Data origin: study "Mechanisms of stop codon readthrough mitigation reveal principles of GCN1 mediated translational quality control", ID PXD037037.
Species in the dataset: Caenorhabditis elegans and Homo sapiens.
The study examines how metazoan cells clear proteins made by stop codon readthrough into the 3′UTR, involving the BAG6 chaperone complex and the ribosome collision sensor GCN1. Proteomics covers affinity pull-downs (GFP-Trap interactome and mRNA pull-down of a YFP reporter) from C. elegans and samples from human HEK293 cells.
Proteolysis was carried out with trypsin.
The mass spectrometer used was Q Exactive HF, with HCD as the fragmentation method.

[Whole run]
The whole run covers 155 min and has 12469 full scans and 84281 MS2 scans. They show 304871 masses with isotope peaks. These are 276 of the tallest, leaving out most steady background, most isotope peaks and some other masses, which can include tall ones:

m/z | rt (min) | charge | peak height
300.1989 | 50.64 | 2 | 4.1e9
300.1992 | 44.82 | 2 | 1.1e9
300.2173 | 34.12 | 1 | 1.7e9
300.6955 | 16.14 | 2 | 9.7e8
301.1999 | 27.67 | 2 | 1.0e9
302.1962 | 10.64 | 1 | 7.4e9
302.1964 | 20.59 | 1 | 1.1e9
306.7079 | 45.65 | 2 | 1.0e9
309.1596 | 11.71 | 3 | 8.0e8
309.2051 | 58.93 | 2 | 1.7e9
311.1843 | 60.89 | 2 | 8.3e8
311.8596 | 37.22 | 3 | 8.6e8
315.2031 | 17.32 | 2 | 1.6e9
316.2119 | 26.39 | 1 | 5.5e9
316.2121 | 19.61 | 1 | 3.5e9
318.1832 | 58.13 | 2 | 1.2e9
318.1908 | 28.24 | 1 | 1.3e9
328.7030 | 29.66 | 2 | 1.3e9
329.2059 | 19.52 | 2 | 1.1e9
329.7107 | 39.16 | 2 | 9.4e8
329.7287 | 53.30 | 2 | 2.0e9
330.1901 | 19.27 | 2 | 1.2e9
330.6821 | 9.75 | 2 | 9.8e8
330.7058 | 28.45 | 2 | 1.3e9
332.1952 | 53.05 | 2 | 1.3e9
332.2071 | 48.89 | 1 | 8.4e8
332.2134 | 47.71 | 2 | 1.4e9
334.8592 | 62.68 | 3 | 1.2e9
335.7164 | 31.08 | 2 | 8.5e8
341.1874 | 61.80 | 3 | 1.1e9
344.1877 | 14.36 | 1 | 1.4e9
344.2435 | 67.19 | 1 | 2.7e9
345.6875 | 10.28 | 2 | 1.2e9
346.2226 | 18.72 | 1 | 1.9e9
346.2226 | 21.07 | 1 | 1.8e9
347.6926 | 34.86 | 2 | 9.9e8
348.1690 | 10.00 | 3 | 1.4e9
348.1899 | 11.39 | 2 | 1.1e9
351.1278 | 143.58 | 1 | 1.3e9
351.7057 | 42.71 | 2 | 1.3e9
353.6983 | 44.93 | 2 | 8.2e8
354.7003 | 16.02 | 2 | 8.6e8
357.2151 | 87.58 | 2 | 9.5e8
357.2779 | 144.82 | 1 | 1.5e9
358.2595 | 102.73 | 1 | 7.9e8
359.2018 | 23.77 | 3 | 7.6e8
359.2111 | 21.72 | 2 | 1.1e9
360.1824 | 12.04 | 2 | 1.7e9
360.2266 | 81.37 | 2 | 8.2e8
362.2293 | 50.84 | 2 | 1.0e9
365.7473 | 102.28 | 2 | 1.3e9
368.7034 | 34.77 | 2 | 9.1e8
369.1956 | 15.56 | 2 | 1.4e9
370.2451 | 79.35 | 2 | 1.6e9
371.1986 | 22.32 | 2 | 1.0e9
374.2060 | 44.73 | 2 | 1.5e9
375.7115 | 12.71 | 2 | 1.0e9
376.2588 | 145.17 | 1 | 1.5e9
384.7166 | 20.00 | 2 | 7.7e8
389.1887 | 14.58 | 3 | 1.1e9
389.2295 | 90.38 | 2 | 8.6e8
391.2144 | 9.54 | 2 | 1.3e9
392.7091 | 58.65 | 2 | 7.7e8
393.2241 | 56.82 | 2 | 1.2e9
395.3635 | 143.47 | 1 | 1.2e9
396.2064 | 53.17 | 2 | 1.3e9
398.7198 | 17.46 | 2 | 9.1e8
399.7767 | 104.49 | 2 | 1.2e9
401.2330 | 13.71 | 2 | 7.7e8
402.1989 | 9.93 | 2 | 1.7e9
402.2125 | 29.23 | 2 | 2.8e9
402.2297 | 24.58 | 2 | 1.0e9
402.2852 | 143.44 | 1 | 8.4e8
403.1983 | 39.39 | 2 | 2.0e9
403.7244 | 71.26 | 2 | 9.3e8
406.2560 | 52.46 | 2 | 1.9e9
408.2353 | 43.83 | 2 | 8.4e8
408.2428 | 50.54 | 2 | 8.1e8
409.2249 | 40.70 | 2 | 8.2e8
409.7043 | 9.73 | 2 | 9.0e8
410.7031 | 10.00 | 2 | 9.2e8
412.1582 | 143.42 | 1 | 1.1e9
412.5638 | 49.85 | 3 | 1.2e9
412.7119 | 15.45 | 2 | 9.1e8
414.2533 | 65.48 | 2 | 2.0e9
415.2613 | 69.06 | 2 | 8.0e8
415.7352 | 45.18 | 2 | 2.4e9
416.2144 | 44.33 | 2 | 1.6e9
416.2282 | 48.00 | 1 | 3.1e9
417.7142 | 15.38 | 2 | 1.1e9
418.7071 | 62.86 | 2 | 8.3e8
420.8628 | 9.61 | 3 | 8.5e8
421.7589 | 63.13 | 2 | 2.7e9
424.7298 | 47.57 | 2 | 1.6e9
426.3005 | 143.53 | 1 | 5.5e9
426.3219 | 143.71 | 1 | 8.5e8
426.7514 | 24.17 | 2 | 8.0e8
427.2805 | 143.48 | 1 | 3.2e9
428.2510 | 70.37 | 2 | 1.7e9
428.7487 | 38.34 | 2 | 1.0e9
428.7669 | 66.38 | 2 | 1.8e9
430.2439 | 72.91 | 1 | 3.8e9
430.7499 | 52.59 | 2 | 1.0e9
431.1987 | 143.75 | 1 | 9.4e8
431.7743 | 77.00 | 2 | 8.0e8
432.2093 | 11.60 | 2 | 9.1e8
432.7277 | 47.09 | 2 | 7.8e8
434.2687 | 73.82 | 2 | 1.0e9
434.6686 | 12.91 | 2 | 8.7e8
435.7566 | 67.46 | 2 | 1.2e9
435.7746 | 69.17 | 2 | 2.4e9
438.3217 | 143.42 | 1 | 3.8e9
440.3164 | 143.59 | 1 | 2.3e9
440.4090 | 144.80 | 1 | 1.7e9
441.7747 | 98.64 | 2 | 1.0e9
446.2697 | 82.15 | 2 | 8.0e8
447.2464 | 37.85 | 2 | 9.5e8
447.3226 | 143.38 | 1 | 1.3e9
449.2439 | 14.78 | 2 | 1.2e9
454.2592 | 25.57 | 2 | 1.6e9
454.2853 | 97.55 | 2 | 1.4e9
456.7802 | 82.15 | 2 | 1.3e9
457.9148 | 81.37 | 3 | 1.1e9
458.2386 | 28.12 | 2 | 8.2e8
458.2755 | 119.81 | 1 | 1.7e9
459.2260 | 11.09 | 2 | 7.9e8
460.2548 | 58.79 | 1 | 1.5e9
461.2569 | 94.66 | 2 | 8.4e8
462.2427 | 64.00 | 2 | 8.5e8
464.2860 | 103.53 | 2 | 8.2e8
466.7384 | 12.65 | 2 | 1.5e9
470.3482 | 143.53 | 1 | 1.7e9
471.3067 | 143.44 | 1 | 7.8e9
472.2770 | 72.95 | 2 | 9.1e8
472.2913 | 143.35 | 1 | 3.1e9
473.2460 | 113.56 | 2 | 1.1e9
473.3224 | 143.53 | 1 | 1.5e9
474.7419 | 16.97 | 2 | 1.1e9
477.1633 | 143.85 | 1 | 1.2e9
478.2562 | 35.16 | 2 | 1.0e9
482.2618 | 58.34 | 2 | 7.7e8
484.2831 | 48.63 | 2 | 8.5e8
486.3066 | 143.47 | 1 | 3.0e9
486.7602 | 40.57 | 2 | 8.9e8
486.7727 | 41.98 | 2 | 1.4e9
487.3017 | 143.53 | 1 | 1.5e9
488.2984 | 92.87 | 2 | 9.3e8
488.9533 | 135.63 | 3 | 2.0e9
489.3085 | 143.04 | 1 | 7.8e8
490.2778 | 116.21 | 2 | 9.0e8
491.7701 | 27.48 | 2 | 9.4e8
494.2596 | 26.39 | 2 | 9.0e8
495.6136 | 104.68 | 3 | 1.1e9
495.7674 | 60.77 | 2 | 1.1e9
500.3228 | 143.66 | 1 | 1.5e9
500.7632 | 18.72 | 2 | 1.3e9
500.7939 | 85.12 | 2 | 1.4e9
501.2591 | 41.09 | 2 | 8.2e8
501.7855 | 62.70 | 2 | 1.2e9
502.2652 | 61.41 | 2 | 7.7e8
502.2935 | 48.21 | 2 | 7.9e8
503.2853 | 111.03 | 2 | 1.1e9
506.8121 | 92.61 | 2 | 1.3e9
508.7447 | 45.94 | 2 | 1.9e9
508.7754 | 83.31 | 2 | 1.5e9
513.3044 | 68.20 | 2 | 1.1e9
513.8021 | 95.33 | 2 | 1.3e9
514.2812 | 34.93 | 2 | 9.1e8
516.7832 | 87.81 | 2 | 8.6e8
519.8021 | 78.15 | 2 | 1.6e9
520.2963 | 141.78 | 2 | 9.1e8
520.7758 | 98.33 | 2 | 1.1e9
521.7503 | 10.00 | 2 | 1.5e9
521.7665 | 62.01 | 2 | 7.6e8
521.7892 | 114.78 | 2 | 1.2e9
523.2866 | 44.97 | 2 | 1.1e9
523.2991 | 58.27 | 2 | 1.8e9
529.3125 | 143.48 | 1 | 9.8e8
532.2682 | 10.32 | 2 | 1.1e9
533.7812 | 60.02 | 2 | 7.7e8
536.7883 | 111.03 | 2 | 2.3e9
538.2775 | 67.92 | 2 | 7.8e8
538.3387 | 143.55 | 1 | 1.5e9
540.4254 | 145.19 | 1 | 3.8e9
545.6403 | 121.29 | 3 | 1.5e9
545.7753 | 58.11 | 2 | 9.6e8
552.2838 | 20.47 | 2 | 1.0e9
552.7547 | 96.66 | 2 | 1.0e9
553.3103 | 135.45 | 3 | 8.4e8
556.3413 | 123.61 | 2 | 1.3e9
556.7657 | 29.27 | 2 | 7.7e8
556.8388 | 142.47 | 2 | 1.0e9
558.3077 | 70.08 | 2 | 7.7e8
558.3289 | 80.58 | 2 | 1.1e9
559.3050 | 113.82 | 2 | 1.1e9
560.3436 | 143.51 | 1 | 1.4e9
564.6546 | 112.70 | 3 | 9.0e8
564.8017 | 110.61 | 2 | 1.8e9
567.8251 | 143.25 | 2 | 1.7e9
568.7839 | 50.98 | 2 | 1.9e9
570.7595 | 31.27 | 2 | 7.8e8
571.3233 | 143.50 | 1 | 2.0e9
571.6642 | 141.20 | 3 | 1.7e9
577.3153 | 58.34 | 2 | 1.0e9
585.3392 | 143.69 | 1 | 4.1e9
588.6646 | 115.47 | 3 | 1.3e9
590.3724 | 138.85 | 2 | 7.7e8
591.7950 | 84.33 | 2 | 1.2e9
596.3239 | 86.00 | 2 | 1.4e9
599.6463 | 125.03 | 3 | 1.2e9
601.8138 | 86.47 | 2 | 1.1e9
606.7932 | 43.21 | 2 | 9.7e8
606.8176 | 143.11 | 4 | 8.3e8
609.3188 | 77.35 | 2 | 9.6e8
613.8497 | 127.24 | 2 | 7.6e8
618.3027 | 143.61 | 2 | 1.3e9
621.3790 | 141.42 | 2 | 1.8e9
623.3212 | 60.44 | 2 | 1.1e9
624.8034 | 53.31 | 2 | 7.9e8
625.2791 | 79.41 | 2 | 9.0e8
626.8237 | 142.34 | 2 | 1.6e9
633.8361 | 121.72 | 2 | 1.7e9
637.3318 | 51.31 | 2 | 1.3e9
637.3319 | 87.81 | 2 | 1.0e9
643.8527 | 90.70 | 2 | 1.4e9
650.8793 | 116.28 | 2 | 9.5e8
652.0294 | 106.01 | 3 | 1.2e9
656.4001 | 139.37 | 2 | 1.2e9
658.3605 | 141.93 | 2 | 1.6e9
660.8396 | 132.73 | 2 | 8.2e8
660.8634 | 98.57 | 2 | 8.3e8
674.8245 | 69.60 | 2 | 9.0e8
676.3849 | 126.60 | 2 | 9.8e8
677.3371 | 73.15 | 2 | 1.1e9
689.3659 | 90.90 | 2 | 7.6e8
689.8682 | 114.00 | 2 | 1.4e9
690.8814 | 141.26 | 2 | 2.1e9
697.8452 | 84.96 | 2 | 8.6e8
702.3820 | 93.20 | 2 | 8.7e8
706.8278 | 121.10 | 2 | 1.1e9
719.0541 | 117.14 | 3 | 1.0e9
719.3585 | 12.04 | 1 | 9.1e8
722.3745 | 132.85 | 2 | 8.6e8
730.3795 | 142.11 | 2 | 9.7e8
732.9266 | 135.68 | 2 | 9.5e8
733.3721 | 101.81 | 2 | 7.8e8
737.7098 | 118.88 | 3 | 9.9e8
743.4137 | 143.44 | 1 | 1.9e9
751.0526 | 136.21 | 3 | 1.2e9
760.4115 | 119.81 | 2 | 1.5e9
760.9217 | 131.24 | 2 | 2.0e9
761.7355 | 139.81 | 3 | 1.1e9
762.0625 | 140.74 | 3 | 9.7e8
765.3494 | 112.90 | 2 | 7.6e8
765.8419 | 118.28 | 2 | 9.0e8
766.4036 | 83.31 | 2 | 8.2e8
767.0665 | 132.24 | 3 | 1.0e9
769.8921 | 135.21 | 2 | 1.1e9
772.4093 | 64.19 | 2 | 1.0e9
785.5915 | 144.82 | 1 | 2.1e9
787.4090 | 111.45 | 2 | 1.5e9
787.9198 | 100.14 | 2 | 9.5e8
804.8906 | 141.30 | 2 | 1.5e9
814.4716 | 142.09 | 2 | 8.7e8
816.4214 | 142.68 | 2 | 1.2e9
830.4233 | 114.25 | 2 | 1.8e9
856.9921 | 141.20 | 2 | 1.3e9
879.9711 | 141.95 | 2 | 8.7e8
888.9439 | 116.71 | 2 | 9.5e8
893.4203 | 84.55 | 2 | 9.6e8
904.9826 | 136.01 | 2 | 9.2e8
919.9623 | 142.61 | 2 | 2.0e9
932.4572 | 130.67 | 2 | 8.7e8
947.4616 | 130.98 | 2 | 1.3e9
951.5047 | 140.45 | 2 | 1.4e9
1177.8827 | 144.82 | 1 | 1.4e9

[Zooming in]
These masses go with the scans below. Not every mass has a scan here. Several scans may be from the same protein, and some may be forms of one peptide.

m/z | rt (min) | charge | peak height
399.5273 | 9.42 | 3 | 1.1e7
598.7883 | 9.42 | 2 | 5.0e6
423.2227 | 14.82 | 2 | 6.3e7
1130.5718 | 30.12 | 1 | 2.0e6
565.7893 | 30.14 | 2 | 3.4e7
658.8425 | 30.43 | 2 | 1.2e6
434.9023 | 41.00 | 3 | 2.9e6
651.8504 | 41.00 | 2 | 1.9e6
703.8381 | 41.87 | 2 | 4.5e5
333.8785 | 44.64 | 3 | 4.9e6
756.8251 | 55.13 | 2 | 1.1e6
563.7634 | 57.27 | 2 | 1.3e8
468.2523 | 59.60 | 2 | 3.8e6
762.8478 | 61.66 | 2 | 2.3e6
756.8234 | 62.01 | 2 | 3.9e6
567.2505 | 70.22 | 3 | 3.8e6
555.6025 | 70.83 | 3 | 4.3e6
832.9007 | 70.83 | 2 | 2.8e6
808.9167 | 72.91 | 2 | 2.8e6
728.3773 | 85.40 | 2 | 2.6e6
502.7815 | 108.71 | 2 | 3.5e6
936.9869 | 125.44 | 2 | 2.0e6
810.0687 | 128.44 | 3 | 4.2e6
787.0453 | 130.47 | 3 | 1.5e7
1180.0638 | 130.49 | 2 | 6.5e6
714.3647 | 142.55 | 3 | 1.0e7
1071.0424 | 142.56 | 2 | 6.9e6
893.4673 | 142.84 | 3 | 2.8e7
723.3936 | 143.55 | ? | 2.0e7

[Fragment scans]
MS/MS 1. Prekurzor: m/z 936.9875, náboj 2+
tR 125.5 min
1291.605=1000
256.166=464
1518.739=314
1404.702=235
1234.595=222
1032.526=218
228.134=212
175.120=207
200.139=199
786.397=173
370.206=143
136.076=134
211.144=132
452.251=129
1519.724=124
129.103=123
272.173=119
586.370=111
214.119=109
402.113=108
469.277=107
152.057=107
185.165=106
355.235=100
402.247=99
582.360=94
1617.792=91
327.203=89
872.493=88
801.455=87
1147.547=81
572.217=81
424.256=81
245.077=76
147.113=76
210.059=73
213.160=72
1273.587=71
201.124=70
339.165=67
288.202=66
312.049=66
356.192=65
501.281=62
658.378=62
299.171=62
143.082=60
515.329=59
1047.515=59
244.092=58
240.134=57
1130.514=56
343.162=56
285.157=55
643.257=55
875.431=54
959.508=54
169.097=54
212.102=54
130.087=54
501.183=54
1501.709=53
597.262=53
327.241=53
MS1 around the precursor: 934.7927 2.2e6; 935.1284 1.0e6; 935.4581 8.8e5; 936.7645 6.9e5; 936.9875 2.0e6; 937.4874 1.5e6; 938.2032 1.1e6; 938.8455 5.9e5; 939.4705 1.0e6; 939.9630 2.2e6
Ranked matches:
#1 AAIVNIGSDC(+57.02)ASQALNLR, 0.99
Protein: NAD(P)-binding protein (dhs-12, G5EG13)
Fragment assignments: 175.120 = y1; 288.202 = y2; 402.247 = y3; 515.329 = y4; 586.370 = y5; 801.455 = y7; 872.493 = y8; 1032.526 = y9; 1147.547 = y10; 1234.595 = y11; 1291.605 = y12; 1404.702 = y13; 1518.739 = y14; 1617.792 = y15; 143.082 = b2; 256.166 = b3; 355.235 = b4; 469.277 = b5; 582.360 = b6; 1130.514 = y10-NH3; 1273.587 = y12-H2O; 1501.709 = y14-NH3; 452.251 = b5-NH3; 327.241 = a4; 185.165 = IV-CO internal; 200.139 = NI-CO internal; 213.160 = IV internal; 214.119 = VN internal; 228.134 = NI internal; 285.157 = NIG internal; 299.171 = ALN internal; 327.203 = IVN internal

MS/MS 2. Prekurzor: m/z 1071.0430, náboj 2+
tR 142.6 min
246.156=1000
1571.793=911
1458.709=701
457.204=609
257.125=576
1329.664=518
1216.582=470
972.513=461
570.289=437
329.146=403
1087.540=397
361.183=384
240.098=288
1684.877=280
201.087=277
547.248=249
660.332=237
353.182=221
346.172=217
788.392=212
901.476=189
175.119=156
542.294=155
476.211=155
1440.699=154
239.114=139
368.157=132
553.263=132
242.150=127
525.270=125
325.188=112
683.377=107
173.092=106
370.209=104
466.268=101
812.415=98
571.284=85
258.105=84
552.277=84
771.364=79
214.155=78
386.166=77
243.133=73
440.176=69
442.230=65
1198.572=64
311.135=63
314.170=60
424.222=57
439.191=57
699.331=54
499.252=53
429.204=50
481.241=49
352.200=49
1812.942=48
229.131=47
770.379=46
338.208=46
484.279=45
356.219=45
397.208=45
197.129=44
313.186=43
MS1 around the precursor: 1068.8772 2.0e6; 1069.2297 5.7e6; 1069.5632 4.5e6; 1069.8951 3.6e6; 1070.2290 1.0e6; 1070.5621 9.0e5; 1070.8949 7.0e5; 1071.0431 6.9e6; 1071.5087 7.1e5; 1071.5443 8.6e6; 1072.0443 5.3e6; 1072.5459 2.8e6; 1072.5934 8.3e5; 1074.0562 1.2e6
Ranked matches:
#1 AEQQIIELEDALQLADDAR, 0.99
Protein: Non-muscle myosin heavy chain II (nmy-2, Q22869)
Fragment assignments: 175.119 = y1; 246.156 = y2; 361.183 = y3; 476.211 = y4; 547.248 = y5; 660.332 = y6; 788.392 = y7; 901.476 = y8; 972.513 = y9; 1087.540 = y10; 1216.582 = y11; 1329.664 = y12; 1458.709 = y13; 1571.793 = y14; 1684.877 = y15; 1812.942 = y16; 201.087 = b2; 329.146 = b3; 457.204 = b4; 570.289 = b5; 683.377 = b6; 812.415 = b7; 229.131 = y2-NH3; 770.379 = y7-H2O; 771.364 = y7-NH3; 1198.572 = y11-H2O; 1440.699 = y13-H2O; 311.135 = b3-H2O; 439.191 = b4-H2O; 440.176 = b4-NH3; 552.277 = b5-H2O; 553.263 = b5-NH3; 173.092 = a2; 542.294 = a5; 214.155 = QI-CO internal; 242.150 = QI internal; 243.133 = IE internal; 257.125 = QQ internal; 313.186 = ALQ internal; 338.208 = IIE-H2O internal; 356.219 = IIE internal; 368.157 = EQQ-H2O internal; 370.209 = QQI internal; 386.166 = EQQ internal; 484.279 = QIIE internal; 499.252 = EQQI internal

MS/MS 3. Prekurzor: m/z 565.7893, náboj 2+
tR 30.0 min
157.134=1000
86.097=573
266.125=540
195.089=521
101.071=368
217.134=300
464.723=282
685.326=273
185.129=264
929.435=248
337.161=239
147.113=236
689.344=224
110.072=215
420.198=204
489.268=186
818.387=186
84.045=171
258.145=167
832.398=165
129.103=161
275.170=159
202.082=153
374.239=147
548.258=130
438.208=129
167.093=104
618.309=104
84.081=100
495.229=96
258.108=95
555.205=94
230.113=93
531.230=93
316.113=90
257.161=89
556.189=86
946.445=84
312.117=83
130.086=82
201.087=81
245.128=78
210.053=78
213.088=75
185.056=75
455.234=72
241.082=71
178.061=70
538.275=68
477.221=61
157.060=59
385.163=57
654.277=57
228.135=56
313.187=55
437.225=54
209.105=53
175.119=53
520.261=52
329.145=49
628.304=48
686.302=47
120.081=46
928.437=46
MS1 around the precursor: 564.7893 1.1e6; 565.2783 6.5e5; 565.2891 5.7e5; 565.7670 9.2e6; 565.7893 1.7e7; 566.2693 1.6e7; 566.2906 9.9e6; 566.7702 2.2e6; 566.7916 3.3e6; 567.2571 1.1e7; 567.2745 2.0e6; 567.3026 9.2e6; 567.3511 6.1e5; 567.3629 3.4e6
Ranked matches:
#1 AIQEAEDVQK, 0.99
Protein: Non-muscle myosin heavy chain II (nmy-2, Q22869)
Fragment assignments: 147.113 = y1; 275.170 = y2; 374.239 = y3; 489.268 = y4; 618.309 = y5; 689.344 = y6; 818.387 = y7; 946.445 = y8; 185.129 = b2; 313.187 = b3; 129.103 = y1-H2O; 130.086 = y1-NH3; 257.161 = y2-H2O; 258.145 = y2-NH3; 928.437 = y8-H2O; 464.723 = y8-H2O++; 157.134 = a2; 201.087 = EA internal; 228.135 = VQ internal; 230.113 = QE-CO internal; 258.108 = QE internal; 316.113 = AED internal; 329.145 = QEA internal; 84.045 = E-H2O immonium; 84.081 = K-NH3 immonium; 86.097 = L/I immonium; 101.071 = Q immonium

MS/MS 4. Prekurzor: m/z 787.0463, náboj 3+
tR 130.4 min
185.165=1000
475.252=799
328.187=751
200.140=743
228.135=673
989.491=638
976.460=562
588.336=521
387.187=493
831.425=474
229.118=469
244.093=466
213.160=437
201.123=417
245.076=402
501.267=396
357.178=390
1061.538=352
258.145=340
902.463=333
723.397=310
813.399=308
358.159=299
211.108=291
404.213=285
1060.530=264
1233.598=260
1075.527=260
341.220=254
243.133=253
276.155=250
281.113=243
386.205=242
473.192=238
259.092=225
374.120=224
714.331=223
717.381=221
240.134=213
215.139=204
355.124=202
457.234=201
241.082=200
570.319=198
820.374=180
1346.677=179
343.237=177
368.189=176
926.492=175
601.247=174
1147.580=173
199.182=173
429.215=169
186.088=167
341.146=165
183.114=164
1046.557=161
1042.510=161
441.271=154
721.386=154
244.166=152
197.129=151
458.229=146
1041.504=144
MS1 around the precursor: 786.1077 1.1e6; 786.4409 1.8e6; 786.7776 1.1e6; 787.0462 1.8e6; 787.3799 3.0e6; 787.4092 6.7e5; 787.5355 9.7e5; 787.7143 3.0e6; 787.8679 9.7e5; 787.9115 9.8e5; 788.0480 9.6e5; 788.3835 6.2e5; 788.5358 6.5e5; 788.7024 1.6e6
Ranked matches:
#1 VIDLEDQLDEEASANELAQEK, 0.99
Protein: Non-muscle myosin heavy chain II (nmy-2, Q22869)
Fragment assignments: 276.155 = y2; 404.213 = y3; 475.252 = y4; 588.336 = y5; 717.381 = y6; 831.425 = y7; 902.463 = y8; 989.491 = y9; 1060.530 = y10; 213.160 = b2; 328.187 = b3; 441.271 = b4; 570.319 = b5; 813.399 = b7; 926.492 = b8; 1041.504 = b9; 258.145 = y2-H2O; 386.205 = y3-H2O; 387.187 = y3-NH3; 458.229 = y4-NH3; 1042.510 = y10-H2O; 185.165 = a2; 186.088 = AN internal; 201.123 = ID-CO internal; 215.139 = LE-CO internal; 229.118 = ID internal; 241.082 = EE-H2O internal; 243.133 = LE internal; 244.093 = DQ internal; 245.076 = ED internal; 259.092 = EE internal; 357.178 = DQL internal; 358.159 = DLE internal; 374.120 = DEE internal; 473.192 = DLED internal

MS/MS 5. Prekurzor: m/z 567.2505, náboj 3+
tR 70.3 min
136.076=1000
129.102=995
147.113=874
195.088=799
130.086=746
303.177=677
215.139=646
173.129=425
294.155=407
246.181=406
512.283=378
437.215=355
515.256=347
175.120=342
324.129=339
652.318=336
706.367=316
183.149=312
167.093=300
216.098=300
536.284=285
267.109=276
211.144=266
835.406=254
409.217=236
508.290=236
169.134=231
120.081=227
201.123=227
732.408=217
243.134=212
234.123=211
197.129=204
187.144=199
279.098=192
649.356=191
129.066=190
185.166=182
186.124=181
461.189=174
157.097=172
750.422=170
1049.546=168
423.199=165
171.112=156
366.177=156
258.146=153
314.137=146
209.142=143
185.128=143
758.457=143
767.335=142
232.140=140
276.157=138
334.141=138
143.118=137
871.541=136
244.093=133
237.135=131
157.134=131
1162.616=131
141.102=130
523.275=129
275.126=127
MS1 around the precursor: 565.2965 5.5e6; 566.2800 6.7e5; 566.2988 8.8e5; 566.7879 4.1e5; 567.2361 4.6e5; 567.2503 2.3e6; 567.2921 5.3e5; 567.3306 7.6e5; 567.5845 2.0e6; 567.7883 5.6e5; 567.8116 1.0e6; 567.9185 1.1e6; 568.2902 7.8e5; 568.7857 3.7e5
Ranked matches:
#1 TNYDYYLDHPDQR, 0.99
Protein: DnaJ homolog dnj-2 (dnj-2, Q17433)
Fragment assignments: 175.120 = y1; 303.177 = y2; 515.256 = y4; 652.318 = y5; 767.335 = y6; 216.098 = b2; 136.076 = Y immonium

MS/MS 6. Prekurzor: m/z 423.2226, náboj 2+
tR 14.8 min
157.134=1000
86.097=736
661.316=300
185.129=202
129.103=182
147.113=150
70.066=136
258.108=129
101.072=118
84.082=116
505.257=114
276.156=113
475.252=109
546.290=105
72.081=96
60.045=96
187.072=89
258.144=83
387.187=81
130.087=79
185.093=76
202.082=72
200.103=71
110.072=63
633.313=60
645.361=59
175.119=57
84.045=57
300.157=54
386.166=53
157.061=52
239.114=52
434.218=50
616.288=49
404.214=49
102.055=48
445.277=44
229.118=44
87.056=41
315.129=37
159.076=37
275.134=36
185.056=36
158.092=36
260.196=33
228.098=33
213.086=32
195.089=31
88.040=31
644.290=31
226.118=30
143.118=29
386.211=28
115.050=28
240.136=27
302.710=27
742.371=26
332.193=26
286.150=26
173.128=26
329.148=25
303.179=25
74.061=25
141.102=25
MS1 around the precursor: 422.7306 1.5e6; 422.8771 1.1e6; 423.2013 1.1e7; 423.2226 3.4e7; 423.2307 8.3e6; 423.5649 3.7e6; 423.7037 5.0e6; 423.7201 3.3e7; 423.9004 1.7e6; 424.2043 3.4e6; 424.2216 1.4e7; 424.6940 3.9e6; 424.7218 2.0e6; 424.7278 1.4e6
Ranked matches:
#1 ALDAAQEK, 0.99
Protein: Calx-beta domain-containing protein (ncx-2, H2KYP2)
Fragment assignments: 147.113 = y1; 276.156 = y2; 404.214 = y3; 475.252 = y4; 546.290 = y5; 661.316 = y6; 185.129 = b2; 300.157 = b3; 129.103 = y1-H2O; 130.087 = y1-NH3; 258.144 = y2-H2O; 387.187 = y3-NH3; 644.290 = y6-NH3; 157.134 = a2; 159.076 = DA-CO internal; 187.072 = DA internal; 200.103 = AQ internal; 229.118 = LD internal; 258.108 = QE internal; 329.148 = AQE internal; 386.166 = DAAQ internal; 84.045 = E-H2O immonium; 84.082 = K-NH3 immonium; 86.097 = L/I immonium; 88.040 = D immonium; 101.072 = Q immonium; 102.055 = E immonium

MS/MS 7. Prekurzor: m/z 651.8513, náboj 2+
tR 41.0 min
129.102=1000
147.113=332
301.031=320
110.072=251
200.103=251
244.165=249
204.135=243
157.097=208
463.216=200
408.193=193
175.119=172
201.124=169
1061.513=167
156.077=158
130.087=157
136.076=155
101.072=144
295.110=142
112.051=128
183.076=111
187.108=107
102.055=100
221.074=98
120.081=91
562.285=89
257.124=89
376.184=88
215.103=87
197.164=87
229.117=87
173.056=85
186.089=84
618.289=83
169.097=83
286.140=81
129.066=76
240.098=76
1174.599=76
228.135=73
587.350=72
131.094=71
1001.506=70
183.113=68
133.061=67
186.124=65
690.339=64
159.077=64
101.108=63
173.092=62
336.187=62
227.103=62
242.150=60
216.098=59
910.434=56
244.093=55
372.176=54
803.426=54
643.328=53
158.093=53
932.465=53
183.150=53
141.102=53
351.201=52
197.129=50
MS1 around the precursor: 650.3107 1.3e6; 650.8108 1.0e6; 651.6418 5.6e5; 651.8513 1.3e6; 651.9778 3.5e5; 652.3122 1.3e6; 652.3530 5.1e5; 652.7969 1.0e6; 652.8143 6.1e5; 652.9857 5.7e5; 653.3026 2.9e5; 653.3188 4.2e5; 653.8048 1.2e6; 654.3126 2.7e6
Ranked matches:
#1 KIEEIQVSGDGK, 0.99
Protein: Protein BCCIP homolog (ZK1127.4, Q23402)
Fragment assignments: 147.113 = y1; 204.135 = y2; 376.184 = y4; 463.216 = y5; 562.285 = y6; 690.339 = y7; 803.426 = y8; 932.465 = y9; 1061.513 = y10; 1174.599 = y11; 129.102 = y1-H2O; 130.087 = y1-NH3; 186.124 = y2-H2O; 187.108 = y2-NH3; 101.108 = a1; 372.176 = IEE internal; 101.072 = Q immonium; 102.055 = E immonium

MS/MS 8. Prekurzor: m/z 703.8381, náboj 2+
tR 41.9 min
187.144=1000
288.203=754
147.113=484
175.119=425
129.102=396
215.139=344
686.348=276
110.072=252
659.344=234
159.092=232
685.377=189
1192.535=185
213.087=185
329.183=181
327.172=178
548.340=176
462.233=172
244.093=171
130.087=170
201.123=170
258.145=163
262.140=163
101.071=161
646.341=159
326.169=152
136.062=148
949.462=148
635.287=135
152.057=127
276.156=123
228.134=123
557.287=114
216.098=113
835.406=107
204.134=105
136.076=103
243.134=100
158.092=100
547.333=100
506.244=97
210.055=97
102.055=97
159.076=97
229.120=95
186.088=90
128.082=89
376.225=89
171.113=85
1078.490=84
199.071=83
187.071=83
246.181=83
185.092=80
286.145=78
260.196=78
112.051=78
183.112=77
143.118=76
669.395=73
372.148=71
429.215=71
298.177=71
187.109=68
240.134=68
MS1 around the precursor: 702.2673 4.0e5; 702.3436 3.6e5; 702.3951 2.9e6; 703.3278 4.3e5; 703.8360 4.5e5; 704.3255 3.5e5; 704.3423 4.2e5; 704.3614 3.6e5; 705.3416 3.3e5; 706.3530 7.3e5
Ranked matches:
#1 TLNENTVEETEK, 0.99
Protein: NADP-dependent oxidoreductase domain-containing protein (CELE_K07C5.2, Q21274)
Fragment assignments: 147.113 = y1; 276.156 = y2; 506.244 = y4; 635.287 = y5; 835.406 = y7; 1078.490 = y9; 1192.535 = y10; 215.139 = b2; 329.183 = b3; 129.102 = y1-H2O; 130.087 = y1-NH3; 258.145 = y2-H2O; 187.144 = a2; 102.055 = E immonium

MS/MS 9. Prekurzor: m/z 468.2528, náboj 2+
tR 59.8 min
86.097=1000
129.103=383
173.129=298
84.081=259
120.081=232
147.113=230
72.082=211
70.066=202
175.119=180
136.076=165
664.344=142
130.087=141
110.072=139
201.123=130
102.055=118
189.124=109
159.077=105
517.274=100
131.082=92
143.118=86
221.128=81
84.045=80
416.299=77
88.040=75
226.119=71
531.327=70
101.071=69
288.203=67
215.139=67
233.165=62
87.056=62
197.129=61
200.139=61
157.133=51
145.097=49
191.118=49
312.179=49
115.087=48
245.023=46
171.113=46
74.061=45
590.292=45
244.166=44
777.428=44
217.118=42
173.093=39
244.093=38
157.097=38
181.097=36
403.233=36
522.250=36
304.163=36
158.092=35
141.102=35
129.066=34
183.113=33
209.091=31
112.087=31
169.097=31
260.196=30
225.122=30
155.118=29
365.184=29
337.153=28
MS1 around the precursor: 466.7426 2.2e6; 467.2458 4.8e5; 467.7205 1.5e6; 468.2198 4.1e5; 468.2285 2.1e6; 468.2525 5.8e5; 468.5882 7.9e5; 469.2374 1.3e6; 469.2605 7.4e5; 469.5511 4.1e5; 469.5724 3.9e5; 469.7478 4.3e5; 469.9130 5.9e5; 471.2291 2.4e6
Ranked matches:
#1 SALFVNER, 0.99
Protein: Protein BCCIP homolog (ZK1127.4, Q23402)
Fragment assignments: 175.119 = y1; 304.163 = y2; 517.274 = y4; 664.344 = y5; 777.428 = y6; 159.077 = b2; 158.092 = y1-NH3; 131.082 = a2; 244.166 = a3; 72.082 = V immonium; 84.045 = E-H2O immonium; 86.097 = L/I immonium; 87.056 = N immonium; 102.055 = E immonium; 112.087 = R-NH3 immonium; 120.081 = F immonium

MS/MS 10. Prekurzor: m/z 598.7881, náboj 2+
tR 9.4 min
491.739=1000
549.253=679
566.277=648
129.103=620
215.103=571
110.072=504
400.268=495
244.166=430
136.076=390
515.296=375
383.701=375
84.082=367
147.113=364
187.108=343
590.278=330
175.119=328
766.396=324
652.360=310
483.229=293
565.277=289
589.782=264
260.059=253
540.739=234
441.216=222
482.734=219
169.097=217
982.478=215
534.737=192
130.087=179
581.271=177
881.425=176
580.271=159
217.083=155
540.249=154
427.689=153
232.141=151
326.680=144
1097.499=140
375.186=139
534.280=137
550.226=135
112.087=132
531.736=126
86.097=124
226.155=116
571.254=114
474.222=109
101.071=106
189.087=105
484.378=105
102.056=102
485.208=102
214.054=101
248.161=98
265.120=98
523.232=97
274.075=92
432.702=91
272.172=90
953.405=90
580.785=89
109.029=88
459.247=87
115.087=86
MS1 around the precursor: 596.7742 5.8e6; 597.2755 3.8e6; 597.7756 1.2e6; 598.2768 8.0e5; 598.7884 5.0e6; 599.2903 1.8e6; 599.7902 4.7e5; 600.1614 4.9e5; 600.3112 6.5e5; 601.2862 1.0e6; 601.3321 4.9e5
Ranked matches:
#1 VDTDNHDRPK, 0.99
Protein: Peptidyl-prolyl cis-trans isomerase (cyn-12, Q18445)
Fragment assignments: 147.113 = y1; 244.166 = y2; 400.268 = y3; 515.296 = y4; 652.360 = y5; 326.680 = y5++; 766.396 = y6; 383.701 = y6++; 881.425 = y7; 441.216 = y7++; 982.478 = y8; 491.739 = y8++; 1097.499 = y9; 549.253 = y9++; 215.103 = b2; 953.405 = b8; 129.103 = y1-H2O; 130.087 = y1-NH3; 226.155 = y2-H2O; 375.186 = y6-NH3++; 432.702 = y7-NH3++; 482.734 = y8-H2O++; 483.229 = y8-NH3++; 540.249 = y9-H2O++; 540.739 = y9-NH3++; 187.108 = a2; 589.782 = parent-H2O++; 590.278 = parent-NH3++; 189.087 = DT-CO internal; 217.083 = DT internal; 84.082 = K-NH3 immonium; 110.072 = H immonium; 112.087 = R-NH3 immonium

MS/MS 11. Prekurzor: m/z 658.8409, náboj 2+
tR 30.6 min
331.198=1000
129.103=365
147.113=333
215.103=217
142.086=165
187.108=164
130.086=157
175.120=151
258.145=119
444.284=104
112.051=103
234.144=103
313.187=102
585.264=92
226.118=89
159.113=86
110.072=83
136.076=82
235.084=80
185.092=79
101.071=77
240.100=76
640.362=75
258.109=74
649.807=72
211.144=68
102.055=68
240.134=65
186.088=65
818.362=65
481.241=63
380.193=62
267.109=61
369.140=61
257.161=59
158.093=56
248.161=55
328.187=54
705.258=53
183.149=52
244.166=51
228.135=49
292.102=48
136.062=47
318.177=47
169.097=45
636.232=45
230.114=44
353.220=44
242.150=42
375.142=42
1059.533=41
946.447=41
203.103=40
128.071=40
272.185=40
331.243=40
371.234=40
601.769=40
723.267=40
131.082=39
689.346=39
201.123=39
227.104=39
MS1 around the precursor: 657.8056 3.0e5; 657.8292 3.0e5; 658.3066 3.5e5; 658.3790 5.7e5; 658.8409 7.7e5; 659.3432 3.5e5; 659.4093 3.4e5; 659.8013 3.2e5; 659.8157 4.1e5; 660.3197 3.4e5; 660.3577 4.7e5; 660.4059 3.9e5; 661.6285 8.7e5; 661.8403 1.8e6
Ranked matches:
#1 K(+58.01)AIQEAEDVQK, 0.40
Protein: Non-muscle myosin heavy chain II (nmy-2, Q22869), if the peptide is right
Fragment assignments: 147.113 = y1; 689.346 = y6; 946.447 = y8; 1059.533 = y9; 258.145 = b2; 371.234 = b3; 129.103 = y1-H2O; 130.086 = y1-NH3; 257.161 = y2-H2O; 240.134 = b2-H2O; 353.220 = b3-H2O; 159.113 = a1; 101.071 = Q immonium; 102.055 = E immonium

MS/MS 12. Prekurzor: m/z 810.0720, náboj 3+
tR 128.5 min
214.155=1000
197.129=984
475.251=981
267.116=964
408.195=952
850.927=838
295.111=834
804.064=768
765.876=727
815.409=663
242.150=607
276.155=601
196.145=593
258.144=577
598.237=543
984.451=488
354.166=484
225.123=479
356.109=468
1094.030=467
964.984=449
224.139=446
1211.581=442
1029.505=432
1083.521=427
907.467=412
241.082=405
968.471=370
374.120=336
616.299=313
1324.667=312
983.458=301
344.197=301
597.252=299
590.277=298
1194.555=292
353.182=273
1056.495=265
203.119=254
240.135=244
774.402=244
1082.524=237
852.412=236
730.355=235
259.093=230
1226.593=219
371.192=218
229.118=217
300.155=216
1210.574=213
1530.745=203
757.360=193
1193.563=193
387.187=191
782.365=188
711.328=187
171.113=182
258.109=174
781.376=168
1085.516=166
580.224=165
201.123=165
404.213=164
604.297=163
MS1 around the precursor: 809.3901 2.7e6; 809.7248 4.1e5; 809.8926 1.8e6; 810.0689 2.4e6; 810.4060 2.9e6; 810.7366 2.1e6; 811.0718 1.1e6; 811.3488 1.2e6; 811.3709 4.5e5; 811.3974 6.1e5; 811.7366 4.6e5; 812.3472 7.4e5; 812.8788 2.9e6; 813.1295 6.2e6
Ranked matches:
#1 QLEEDLAVAVEARDDALDAQEK, 0.99
Protein: Non-muscle myosin heavy chain II (nmy-2, Q22869)
Fragment assignments: 276.155 = y2; 404.213 = y3; 475.251 = y4; 590.277 = y5; 774.402 = y7; 616.299 = y11++; 730.355 = y13++; 1530.745 = y14; 765.876 = y14++; 815.409 = y15++; 850.927 = y16++; 907.467 = y17++; 964.984 = y18++; 1029.505 = y19++; 1094.030 = y20++; 242.150 = b2; 371.192 = b3; 258.144 = y2-H2O; 387.187 = y3-NH3; 1085.516 = y20-NH3++; 224.139 = b2-H2O; 225.123 = b2-NH3; 353.182 = b3-H2O; 354.166 = b3-NH3; 597.252 = b5-H2O; 598.237 = b5-NH3; 711.328 = b6-NH3; 781.376 = b7-H2O; 782.365 = b7-NH3; 968.471 = b18-H2O++; 214.155 = a2; 804.064 = parent-H2O+++; 171.113 = AV internal; 201.123 = DL-CO internal; 229.118 = DL internal; 241.082 = EE-H2O internal; 258.109 = QE internal; 259.093 = EE internal; 300.155 = DLA internal; 356.109 = EED-H2O internal; 374.120 = EED internal

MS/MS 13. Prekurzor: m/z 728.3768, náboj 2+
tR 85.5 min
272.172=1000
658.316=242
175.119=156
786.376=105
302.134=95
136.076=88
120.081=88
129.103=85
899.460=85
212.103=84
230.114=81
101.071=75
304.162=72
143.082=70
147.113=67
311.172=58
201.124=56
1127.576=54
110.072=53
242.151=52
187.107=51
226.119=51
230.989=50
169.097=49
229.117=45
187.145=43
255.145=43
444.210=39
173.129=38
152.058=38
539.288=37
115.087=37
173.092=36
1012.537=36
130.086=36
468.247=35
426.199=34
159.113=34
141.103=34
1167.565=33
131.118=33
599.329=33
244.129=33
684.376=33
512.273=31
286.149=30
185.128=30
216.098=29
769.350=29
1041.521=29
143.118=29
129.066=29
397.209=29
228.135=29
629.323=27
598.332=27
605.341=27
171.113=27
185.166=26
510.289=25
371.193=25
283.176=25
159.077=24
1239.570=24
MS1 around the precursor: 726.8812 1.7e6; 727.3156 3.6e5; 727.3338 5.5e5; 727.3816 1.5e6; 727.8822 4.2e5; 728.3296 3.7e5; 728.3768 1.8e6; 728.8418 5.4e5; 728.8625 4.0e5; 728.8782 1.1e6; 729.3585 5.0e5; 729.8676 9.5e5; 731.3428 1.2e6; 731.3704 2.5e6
Ranked matches:
#1 AASVDLLQPSSDPR, 0.99
Protein: Calx-beta domain-containing protein (ncx-2, H2KYP2)
Fragment assignments: 175.119 = y1; 272.172 = y2; 658.316 = y6; 786.376 = y7; 899.460 = y8; 1012.537 = y9; 1127.576 = y10; 143.082 = b2; 230.114 = b3; 444.210 = b5; 255.145 = y2-NH3; 769.350 = y7-NH3; 212.103 = b3-H2O; 311.172 = b4-H2O; 426.199 = b5-H2O; 539.288 = b6-H2O; 1167.565 = b12-NH3; 115.087 = a2; 159.077 = AS internal; 159.113 = SV-CO internal; 169.097 = SV-H2O internal; 187.107 = SV internal; 201.124 = DL-CO internal; 226.119 = QP internal; 229.117 = DL internal; 242.151 = LQ internal; 302.134 = SVD internal; 101.071 = Q immonium

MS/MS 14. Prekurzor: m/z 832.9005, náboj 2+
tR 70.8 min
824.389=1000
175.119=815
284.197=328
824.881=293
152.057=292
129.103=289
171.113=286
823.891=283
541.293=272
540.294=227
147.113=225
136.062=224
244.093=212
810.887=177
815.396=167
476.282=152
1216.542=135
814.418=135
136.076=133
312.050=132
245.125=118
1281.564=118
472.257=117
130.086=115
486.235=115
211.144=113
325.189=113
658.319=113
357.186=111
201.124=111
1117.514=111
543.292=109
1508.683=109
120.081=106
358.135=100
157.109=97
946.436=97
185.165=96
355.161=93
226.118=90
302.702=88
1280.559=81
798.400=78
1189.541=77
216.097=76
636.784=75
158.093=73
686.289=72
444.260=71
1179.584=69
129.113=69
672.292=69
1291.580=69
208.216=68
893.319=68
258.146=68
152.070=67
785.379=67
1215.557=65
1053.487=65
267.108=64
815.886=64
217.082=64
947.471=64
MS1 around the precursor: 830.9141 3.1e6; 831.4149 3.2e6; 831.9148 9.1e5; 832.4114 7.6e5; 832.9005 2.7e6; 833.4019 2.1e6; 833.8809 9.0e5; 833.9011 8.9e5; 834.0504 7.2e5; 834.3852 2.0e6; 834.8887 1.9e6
Ranked matches:
#1 RAEEMTDLNETLSR, 0.99
Protein: Non-muscle myosin heavy chain II (nmy-2, Q22869)
Fragment assignments: 175.119 = y1; 476.282 = y4; 947.471 = y8; 1179.584 = y10; 1508.683 = y13; 357.186 = b3; 486.235 = b4; 946.436 = b8; 157.109 = y1-H2O; 158.093 = y1-NH3; 245.125 = y2-NH3; 1291.580 = y11-NH3; 636.784 = b11-H2O++; 129.113 = a1; 823.891 = parent-H2O++; 824.389 = parent-NH3++

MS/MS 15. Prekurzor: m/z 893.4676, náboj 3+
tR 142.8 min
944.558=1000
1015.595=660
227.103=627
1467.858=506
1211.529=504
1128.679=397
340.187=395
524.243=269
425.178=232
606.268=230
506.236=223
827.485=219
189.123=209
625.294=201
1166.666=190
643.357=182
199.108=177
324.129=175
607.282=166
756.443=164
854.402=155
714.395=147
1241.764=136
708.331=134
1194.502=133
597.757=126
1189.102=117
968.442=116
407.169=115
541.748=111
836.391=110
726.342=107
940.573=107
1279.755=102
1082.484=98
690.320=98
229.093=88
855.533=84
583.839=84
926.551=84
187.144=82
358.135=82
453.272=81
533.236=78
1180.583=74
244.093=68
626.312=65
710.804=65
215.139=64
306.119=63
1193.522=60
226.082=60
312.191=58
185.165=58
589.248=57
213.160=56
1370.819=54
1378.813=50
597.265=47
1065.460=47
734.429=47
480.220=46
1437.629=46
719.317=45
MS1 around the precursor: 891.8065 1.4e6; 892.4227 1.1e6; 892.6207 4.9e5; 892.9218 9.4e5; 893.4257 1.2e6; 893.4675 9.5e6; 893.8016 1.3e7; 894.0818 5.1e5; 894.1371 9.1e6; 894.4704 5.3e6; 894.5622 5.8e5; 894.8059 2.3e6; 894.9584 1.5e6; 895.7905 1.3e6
Ranked matches: unassigned

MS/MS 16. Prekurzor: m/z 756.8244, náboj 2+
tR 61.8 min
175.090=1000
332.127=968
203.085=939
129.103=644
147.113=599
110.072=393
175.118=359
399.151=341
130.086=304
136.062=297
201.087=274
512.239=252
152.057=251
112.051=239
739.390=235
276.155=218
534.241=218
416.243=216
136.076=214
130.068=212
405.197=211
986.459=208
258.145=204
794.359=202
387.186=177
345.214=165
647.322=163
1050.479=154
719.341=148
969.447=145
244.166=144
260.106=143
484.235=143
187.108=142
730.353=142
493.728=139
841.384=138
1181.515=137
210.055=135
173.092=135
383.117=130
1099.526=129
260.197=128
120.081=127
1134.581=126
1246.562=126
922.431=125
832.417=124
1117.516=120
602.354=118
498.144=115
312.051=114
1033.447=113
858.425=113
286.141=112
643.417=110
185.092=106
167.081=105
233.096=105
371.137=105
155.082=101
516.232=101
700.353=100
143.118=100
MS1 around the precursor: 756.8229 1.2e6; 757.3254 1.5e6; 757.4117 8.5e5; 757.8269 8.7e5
Ranked matches:
#1 MAEMQQM(+15.99)LEEEK, 0.99
Protein: Non-muscle myosin heavy chain II (nmy-2, Q22869)
Fragment assignments: 147.113 = y1; 276.155 = y2; 405.197 = y3; 534.241 = y4; 647.322 = y5; 794.359 = y6; 1050.479 = y8; 1181.515 = y9; 203.085 = b2; 332.127 = b3; 129.103 = y1-H2O; 130.086 = y1-NH3; 258.145 = y2-H2O; 387.186 = y3-H2O; 516.232 = y4-H2O; 1033.447 = y8-NH3; 1117.516 = y9-CH4SO; 1246.562 = y10-CH4SO; 175.090 = a2; 173.092 = AE-CO internal; 201.087 = AE internal; 260.106 = MQ internal

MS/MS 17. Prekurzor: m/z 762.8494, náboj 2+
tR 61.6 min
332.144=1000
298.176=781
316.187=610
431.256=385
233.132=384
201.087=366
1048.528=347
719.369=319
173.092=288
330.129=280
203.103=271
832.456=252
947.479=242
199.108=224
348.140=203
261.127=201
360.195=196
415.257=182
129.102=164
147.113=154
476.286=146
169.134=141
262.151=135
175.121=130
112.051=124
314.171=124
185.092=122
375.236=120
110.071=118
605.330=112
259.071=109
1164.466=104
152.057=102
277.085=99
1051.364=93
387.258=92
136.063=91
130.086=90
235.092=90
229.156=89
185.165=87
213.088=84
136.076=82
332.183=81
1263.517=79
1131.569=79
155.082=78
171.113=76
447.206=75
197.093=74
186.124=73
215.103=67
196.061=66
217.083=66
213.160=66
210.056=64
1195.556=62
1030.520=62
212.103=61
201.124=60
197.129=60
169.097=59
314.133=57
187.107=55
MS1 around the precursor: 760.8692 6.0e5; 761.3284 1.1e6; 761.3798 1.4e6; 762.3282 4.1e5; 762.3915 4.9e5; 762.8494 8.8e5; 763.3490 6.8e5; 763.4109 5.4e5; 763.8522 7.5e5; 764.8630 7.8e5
Against scan 14, this peptide measures about 140.10 Da lighter. Shared peaks include scan 14's y1, y4 and y8.
Ranked matches:
#1 AEEM(+15.99)TDLNETLSR, 0.99
Protein: Non-muscle myosin heavy chain II (nmy-2, Q22869)
Fragment assignments: 175.121 = y1; 262.151 = y2; 375.236 = y3; 476.286 = y4; 605.330 = y5; 719.369 = y6; 832.456 = y7; 947.479 = y8; 1048.528 = y9; 1195.556 = y10; 201.087 = b2; 330.129 = b3; 1030.520 = y9-H2O; 1131.569 = y10-CH4SO; 173.092 = a2

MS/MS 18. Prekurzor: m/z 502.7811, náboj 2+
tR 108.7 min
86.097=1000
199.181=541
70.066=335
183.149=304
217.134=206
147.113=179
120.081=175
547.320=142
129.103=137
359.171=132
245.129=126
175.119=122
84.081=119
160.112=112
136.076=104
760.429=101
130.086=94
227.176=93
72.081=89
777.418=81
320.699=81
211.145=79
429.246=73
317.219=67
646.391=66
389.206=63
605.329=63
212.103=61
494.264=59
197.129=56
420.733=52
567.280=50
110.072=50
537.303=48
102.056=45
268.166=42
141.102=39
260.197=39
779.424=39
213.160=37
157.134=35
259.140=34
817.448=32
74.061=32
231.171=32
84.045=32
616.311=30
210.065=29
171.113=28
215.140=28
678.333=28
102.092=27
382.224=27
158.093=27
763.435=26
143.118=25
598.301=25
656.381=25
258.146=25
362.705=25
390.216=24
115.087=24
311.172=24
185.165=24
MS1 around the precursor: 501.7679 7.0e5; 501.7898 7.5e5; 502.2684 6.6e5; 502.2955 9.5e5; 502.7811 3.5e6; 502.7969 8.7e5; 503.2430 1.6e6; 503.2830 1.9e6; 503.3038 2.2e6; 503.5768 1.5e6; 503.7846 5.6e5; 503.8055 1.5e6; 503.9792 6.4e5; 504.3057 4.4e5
Ranked matches:
#1 SDRVGVFPK, 0.85
Protein: CYtochrome P450 family (cyp-33c3, O16670)
Fragment assignments: 147.113 = y1; 547.320 = y5; 646.391 = y6; 359.171 = b3; 129.103 = y1-H2O; 130.086 = y1-NH3; 494.264 = parent-NH3++; 70.066 = P immonium; 72.081 = V immonium; 84.081 = K-NH3 immonium; 120.081 = F immonium

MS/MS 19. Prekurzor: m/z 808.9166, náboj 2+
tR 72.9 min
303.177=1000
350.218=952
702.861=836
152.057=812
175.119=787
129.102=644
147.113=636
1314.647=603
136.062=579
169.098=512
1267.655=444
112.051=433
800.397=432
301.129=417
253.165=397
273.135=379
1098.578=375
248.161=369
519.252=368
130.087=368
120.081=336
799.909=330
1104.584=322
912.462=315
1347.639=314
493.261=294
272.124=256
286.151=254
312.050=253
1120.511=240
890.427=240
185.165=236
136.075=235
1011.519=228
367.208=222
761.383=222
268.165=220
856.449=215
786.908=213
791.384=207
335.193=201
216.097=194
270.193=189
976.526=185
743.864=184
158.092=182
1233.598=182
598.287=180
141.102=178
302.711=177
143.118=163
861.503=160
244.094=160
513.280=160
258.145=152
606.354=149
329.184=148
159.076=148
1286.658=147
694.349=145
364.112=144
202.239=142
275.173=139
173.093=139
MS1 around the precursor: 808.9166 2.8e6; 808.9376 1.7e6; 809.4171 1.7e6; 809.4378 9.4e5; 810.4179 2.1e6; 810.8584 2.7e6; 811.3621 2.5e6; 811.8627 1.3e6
Ranked matches:
#1 IRNLTEELESEQR, 0.99
Protein: Non-muscle myosin heavy chain II (nmy-2, Q22869)
Fragment assignments: 175.119 = y1; 303.177 = y2; 519.252 = y4; 761.383 = y6; 890.427 = y7; 1120.511 = y9; 1233.598 = y10; 1347.639 = y11; 270.193 = b2; 856.449 = b7; 1098.578 = b9; 1314.647 = b11; 158.092 = y1-NH3; 286.151 = y2-NH3; 743.864 = y12-NH3++; 253.165 = b2-NH3; 367.208 = b3-NH3; 1286.658 = a11; 799.909 = parent-H2O++; 800.397 = parent-NH3++; 329.184 = NLT internal

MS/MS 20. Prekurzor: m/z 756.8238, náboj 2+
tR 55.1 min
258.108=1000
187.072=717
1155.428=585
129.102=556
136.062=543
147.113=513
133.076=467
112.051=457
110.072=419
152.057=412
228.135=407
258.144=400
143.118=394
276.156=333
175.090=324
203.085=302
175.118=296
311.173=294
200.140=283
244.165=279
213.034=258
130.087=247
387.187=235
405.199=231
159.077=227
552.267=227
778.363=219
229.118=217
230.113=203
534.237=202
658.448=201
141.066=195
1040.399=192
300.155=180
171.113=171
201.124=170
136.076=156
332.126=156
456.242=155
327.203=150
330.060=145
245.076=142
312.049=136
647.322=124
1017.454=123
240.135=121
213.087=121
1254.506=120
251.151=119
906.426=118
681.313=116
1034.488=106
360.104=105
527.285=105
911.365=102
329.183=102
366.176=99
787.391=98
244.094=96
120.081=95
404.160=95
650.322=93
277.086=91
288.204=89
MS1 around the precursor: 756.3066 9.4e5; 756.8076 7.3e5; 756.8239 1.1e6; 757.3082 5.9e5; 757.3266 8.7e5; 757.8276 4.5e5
The same precursor as scan 16, but 7 min earlier. A modification may sit on another residue here, which would move the fragments between the two sites. The peaks in common include that scan's b2, b3, y1, y2, y3, y4 and y5.
Ranked matches:
#1 MAEM(+15.99)QQMLEEEK, 0.99
Protein: Non-muscle myosin heavy chain II (nmy-2, Q22869)
Fragment assignments: 147.113 = y1; 276.156 = y2; 405.199 = y3; 534.237 = y4; 647.322 = y5; 778.363 = y6; 906.426 = y7; 1034.488 = y8; 203.085 = b2; 332.126 = b3; 129.102 = y1-H2O; 130.087 = y1-NH3; 258.144 = y2-H2O; 387.187 = y3-H2O; 1017.454 = y8-NH3; 175.090 = a2; 404.160 = M(+15.99)QQ internal

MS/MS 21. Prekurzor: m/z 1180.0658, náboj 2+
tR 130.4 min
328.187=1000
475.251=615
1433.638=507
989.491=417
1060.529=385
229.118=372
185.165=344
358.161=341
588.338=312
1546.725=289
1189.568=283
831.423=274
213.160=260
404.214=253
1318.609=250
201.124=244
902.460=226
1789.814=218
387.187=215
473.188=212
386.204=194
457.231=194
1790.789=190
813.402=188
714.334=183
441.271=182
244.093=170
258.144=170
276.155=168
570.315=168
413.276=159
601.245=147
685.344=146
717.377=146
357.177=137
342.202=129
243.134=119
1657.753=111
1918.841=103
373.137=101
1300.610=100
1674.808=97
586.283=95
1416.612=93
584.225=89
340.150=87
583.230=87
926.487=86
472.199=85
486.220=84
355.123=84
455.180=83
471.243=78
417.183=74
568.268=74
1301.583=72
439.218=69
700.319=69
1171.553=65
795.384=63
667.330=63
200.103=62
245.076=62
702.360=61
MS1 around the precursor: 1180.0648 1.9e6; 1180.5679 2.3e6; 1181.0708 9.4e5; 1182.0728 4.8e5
The same neutral mass as scan 4, in a different charge state and at about the same time. Shared peaks include scan 4's y3, y4, y5, y6, y7, y8, y9 and y10.
Ranked matches:
#1 VIDLEDQLDEEASANELAQEK, 0.99
Protein: Non-muscle myosin heavy chain II (nmy-2, Q22869)
Fragment assignments: 276.155 = y2; 404.214 = y3; 475.251 = y4; 588.338 = y5; 717.377 = y6; 831.423 = y7; 902.460 = y8; 989.491 = y9; 1060.529 = y10; 1189.568 = y11; 1318.609 = y12; 1433.638 = y13; 1546.725 = y14; 1789.814 = y16; 1918.841 = y17; 213.160 = b2; 328.187 = b3; 441.271 = b4; 570.315 = b5; 685.344 = b6; 813.402 = b7; 926.487 = b8; 258.144 = y2-H2O; 386.204 = y3-H2O; 387.187 = y3-NH3; 586.283 = y11-H2O++; 1300.610 = y12-H2O; 1301.583 = y12-NH3; 1416.612 = y13-NH3; 1657.753 = y15-NH3; 667.330 = b6-H2O; 795.384 = b7-H2O; 185.165 = a2; 413.276 = a4; 1171.553 = parent-NH3++; 200.103 = AQ internal; 201.124 = ID-CO internal; 229.118 = ID internal; 243.134 = LE internal; 244.093 = DQ internal; 245.076 = ED internal; 340.150 = DLE-H2O internal; 342.202 = IDL internal; 355.123 = EDQ-H2O internal; 357.177 = DQL internal; 358.161 = DLE internal; 373.137 = EDQ internal; 471.243 = IDLE internal; 473.188 = DLED internal; 486.220 = LEDQ internal

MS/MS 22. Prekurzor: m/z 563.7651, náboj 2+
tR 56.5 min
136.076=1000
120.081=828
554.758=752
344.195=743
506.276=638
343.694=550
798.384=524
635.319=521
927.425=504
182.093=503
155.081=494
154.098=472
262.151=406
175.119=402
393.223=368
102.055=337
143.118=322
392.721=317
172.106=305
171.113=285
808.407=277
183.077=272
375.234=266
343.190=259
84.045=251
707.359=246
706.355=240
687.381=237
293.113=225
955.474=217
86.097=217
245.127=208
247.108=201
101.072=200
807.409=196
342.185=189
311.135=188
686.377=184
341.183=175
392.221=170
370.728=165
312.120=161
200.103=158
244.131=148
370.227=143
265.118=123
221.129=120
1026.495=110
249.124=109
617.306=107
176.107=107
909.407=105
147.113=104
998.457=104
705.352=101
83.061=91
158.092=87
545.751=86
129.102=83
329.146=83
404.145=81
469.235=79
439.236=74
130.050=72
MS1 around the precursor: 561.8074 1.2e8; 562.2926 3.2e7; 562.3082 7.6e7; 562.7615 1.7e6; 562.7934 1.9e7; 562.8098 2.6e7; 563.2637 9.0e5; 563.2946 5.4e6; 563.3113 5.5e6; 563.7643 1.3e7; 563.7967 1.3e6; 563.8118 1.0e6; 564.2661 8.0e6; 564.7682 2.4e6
Ranked matches:
#1 QAEYEMISR, 0.99
Protein: Calx-beta domain-containing protein (ncx-2, H2KYP2)
Fragment assignments: 175.119 = y1; 262.151 = y2; 375.234 = y3; 506.276 = y4; 635.319 = y5; 798.384 = y6; 927.425 = y7; 998.457 = y8; 200.103 = b2; 329.146 = b3; 158.092 = y1-NH3; 245.127 = y2-NH3; 617.306 = y5-H2O; 909.407 = y7-H2O; 182.093 = b2-H2O; 183.077 = b2-NH3; 311.135 = b3-H2O; 312.120 = b3-NH3; 101.072 = a1; 172.106 = a2; 554.758 = parent-H2O++; 265.118 = EY-CO internal; 293.113 = EY internal; 84.045 = E-H2O immonium; 86.097 = L/I immonium; 102.055 = E immonium; 136.076 = Y immonium

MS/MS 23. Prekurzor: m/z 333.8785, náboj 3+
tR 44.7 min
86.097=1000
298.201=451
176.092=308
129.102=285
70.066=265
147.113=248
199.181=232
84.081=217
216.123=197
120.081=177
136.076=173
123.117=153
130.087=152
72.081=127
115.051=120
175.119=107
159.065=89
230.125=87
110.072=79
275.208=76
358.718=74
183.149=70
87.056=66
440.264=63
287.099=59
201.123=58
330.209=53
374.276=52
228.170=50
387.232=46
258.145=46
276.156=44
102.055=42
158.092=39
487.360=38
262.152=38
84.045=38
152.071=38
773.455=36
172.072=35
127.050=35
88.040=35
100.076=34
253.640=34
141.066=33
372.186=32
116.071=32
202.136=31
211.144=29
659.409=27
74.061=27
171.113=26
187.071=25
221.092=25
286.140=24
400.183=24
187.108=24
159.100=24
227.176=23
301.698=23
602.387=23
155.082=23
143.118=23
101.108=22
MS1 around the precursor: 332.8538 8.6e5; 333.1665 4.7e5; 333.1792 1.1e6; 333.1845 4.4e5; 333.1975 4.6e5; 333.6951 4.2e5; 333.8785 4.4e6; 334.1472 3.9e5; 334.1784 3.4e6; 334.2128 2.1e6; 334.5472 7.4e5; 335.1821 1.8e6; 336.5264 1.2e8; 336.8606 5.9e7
Ranked matches:
#1 LIGGGDIVKK, 0.99
Protein: Calx-beta domain-containing protein (ncx-2, H2KYP2)
Fragment assignments: 147.113 = y1; 74.061 = y1++; 275.208 = y2; 374.276 = y3; 487.360 = y4; 602.387 = y5; 301.698 = y5++; 659.409 = y6; 330.209 = y6++; 358.718 = y7++; 773.455 = y8; 387.232 = y8++; 227.176 = b2; 129.102 = y1-H2O; 130.087 = y1-NH3; 199.181 = a2; 172.072 = GGG internal; 286.140 = GDI internal; 287.099 = GGGD internal; 72.081 = V immonium; 84.081 = K-NH3 immonium; 86.097 = L/I immonium; 88.040 = D immonium; 101.108 = K immonium

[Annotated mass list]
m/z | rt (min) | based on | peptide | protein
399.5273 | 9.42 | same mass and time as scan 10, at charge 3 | VDTDNHDRPK | cyn-12
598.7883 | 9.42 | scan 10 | VDTDNHDRPK | cyn-12
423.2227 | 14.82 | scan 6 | ALDAAQEK | ncx-2
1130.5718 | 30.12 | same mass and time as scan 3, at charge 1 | AIQEAEDVQK | nmy-2
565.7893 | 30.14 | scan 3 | AIQEAEDVQK | nmy-2
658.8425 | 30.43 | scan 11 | K(+58.01)AIQEAEDVQK (only a guess) | nmy-2, if the peptide is right
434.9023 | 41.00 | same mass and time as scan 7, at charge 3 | KIEEIQVSGDGK | ZK1127.4
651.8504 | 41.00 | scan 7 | KIEEIQVSGDGK | ZK1127.4
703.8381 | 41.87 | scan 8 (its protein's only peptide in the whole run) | TLNENTVEETEK | NADP-dependent oxidoreductase domain-containing protein (Q21274) (rests on one peptide)
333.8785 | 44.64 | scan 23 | LIGGGDIVKK | ncx-2
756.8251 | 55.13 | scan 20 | MAEM(+15.99)QQMLEEEK | nmy-2
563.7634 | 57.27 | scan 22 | QAEYEMISR | ncx-2
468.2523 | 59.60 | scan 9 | SALFVNER | ZK1127.4
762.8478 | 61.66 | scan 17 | AEEM(+15.99)TDLNETLSR | nmy-2
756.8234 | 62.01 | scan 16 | MAEMQQM(+15.99)LEEEK | nmy-2
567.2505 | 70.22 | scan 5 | TNYDYYLDHPDQR | dnj-2
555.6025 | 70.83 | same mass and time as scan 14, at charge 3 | RAEEMTDLNETLSR | nmy-2
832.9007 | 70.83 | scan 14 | RAEEMTDLNETLSR | nmy-2
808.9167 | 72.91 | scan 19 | IRNLTEELESEQR | nmy-2
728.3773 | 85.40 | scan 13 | AASVDLLQPSSDPR | ncx-2
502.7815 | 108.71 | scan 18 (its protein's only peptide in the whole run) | SDRVGVFPK | cyp-33c3 (rests on one peptide)
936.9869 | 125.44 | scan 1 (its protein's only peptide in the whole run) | AAIVNIGSDC(+57.02)ASQALNLR | dhs-12 (rests on one peptide)
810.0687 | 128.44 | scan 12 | QLEEDLAVAVEARDDALDAQEK | nmy-2
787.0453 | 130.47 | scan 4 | VIDLEDQLDEEASANELAQEK | nmy-2
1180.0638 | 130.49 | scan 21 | VIDLEDQLDEEASANELAQEK | nmy-2
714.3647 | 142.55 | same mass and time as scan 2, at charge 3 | AEQQIIELEDALQLADDAR | nmy-2
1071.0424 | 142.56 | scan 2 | AEQQIIELEDALQLADDAR | nmy-2
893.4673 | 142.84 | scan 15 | no label | -
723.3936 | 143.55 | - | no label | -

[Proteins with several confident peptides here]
- Scans 2, 3, 4, 12, 14, 16, 17, 19, 20 and 21: 8 peptides of Non-muscle myosin heavy chain II (nmy-2, Q22869). These scans cover residues 1350-1371, 1433-1442, 1552-1570, 1606-1618, 1745-1765, 1858-1869 and 1913-1926 of its 2003 residues. Scan 11 may belong here too.
- Scans 6, 13, 22 and 23: 4 peptides of Calx-beta domain-containing protein (ncx-2, H2KYP2). These scans cover residues 308-316, 332-341, 350-357 and 635-648 of its 975 residues.
- Scans 7 and 9: 2 peptides of Protein BCCIP homolog (ZK1127.4, Q23402). These scans cover residues 174-193 of its 349 residues.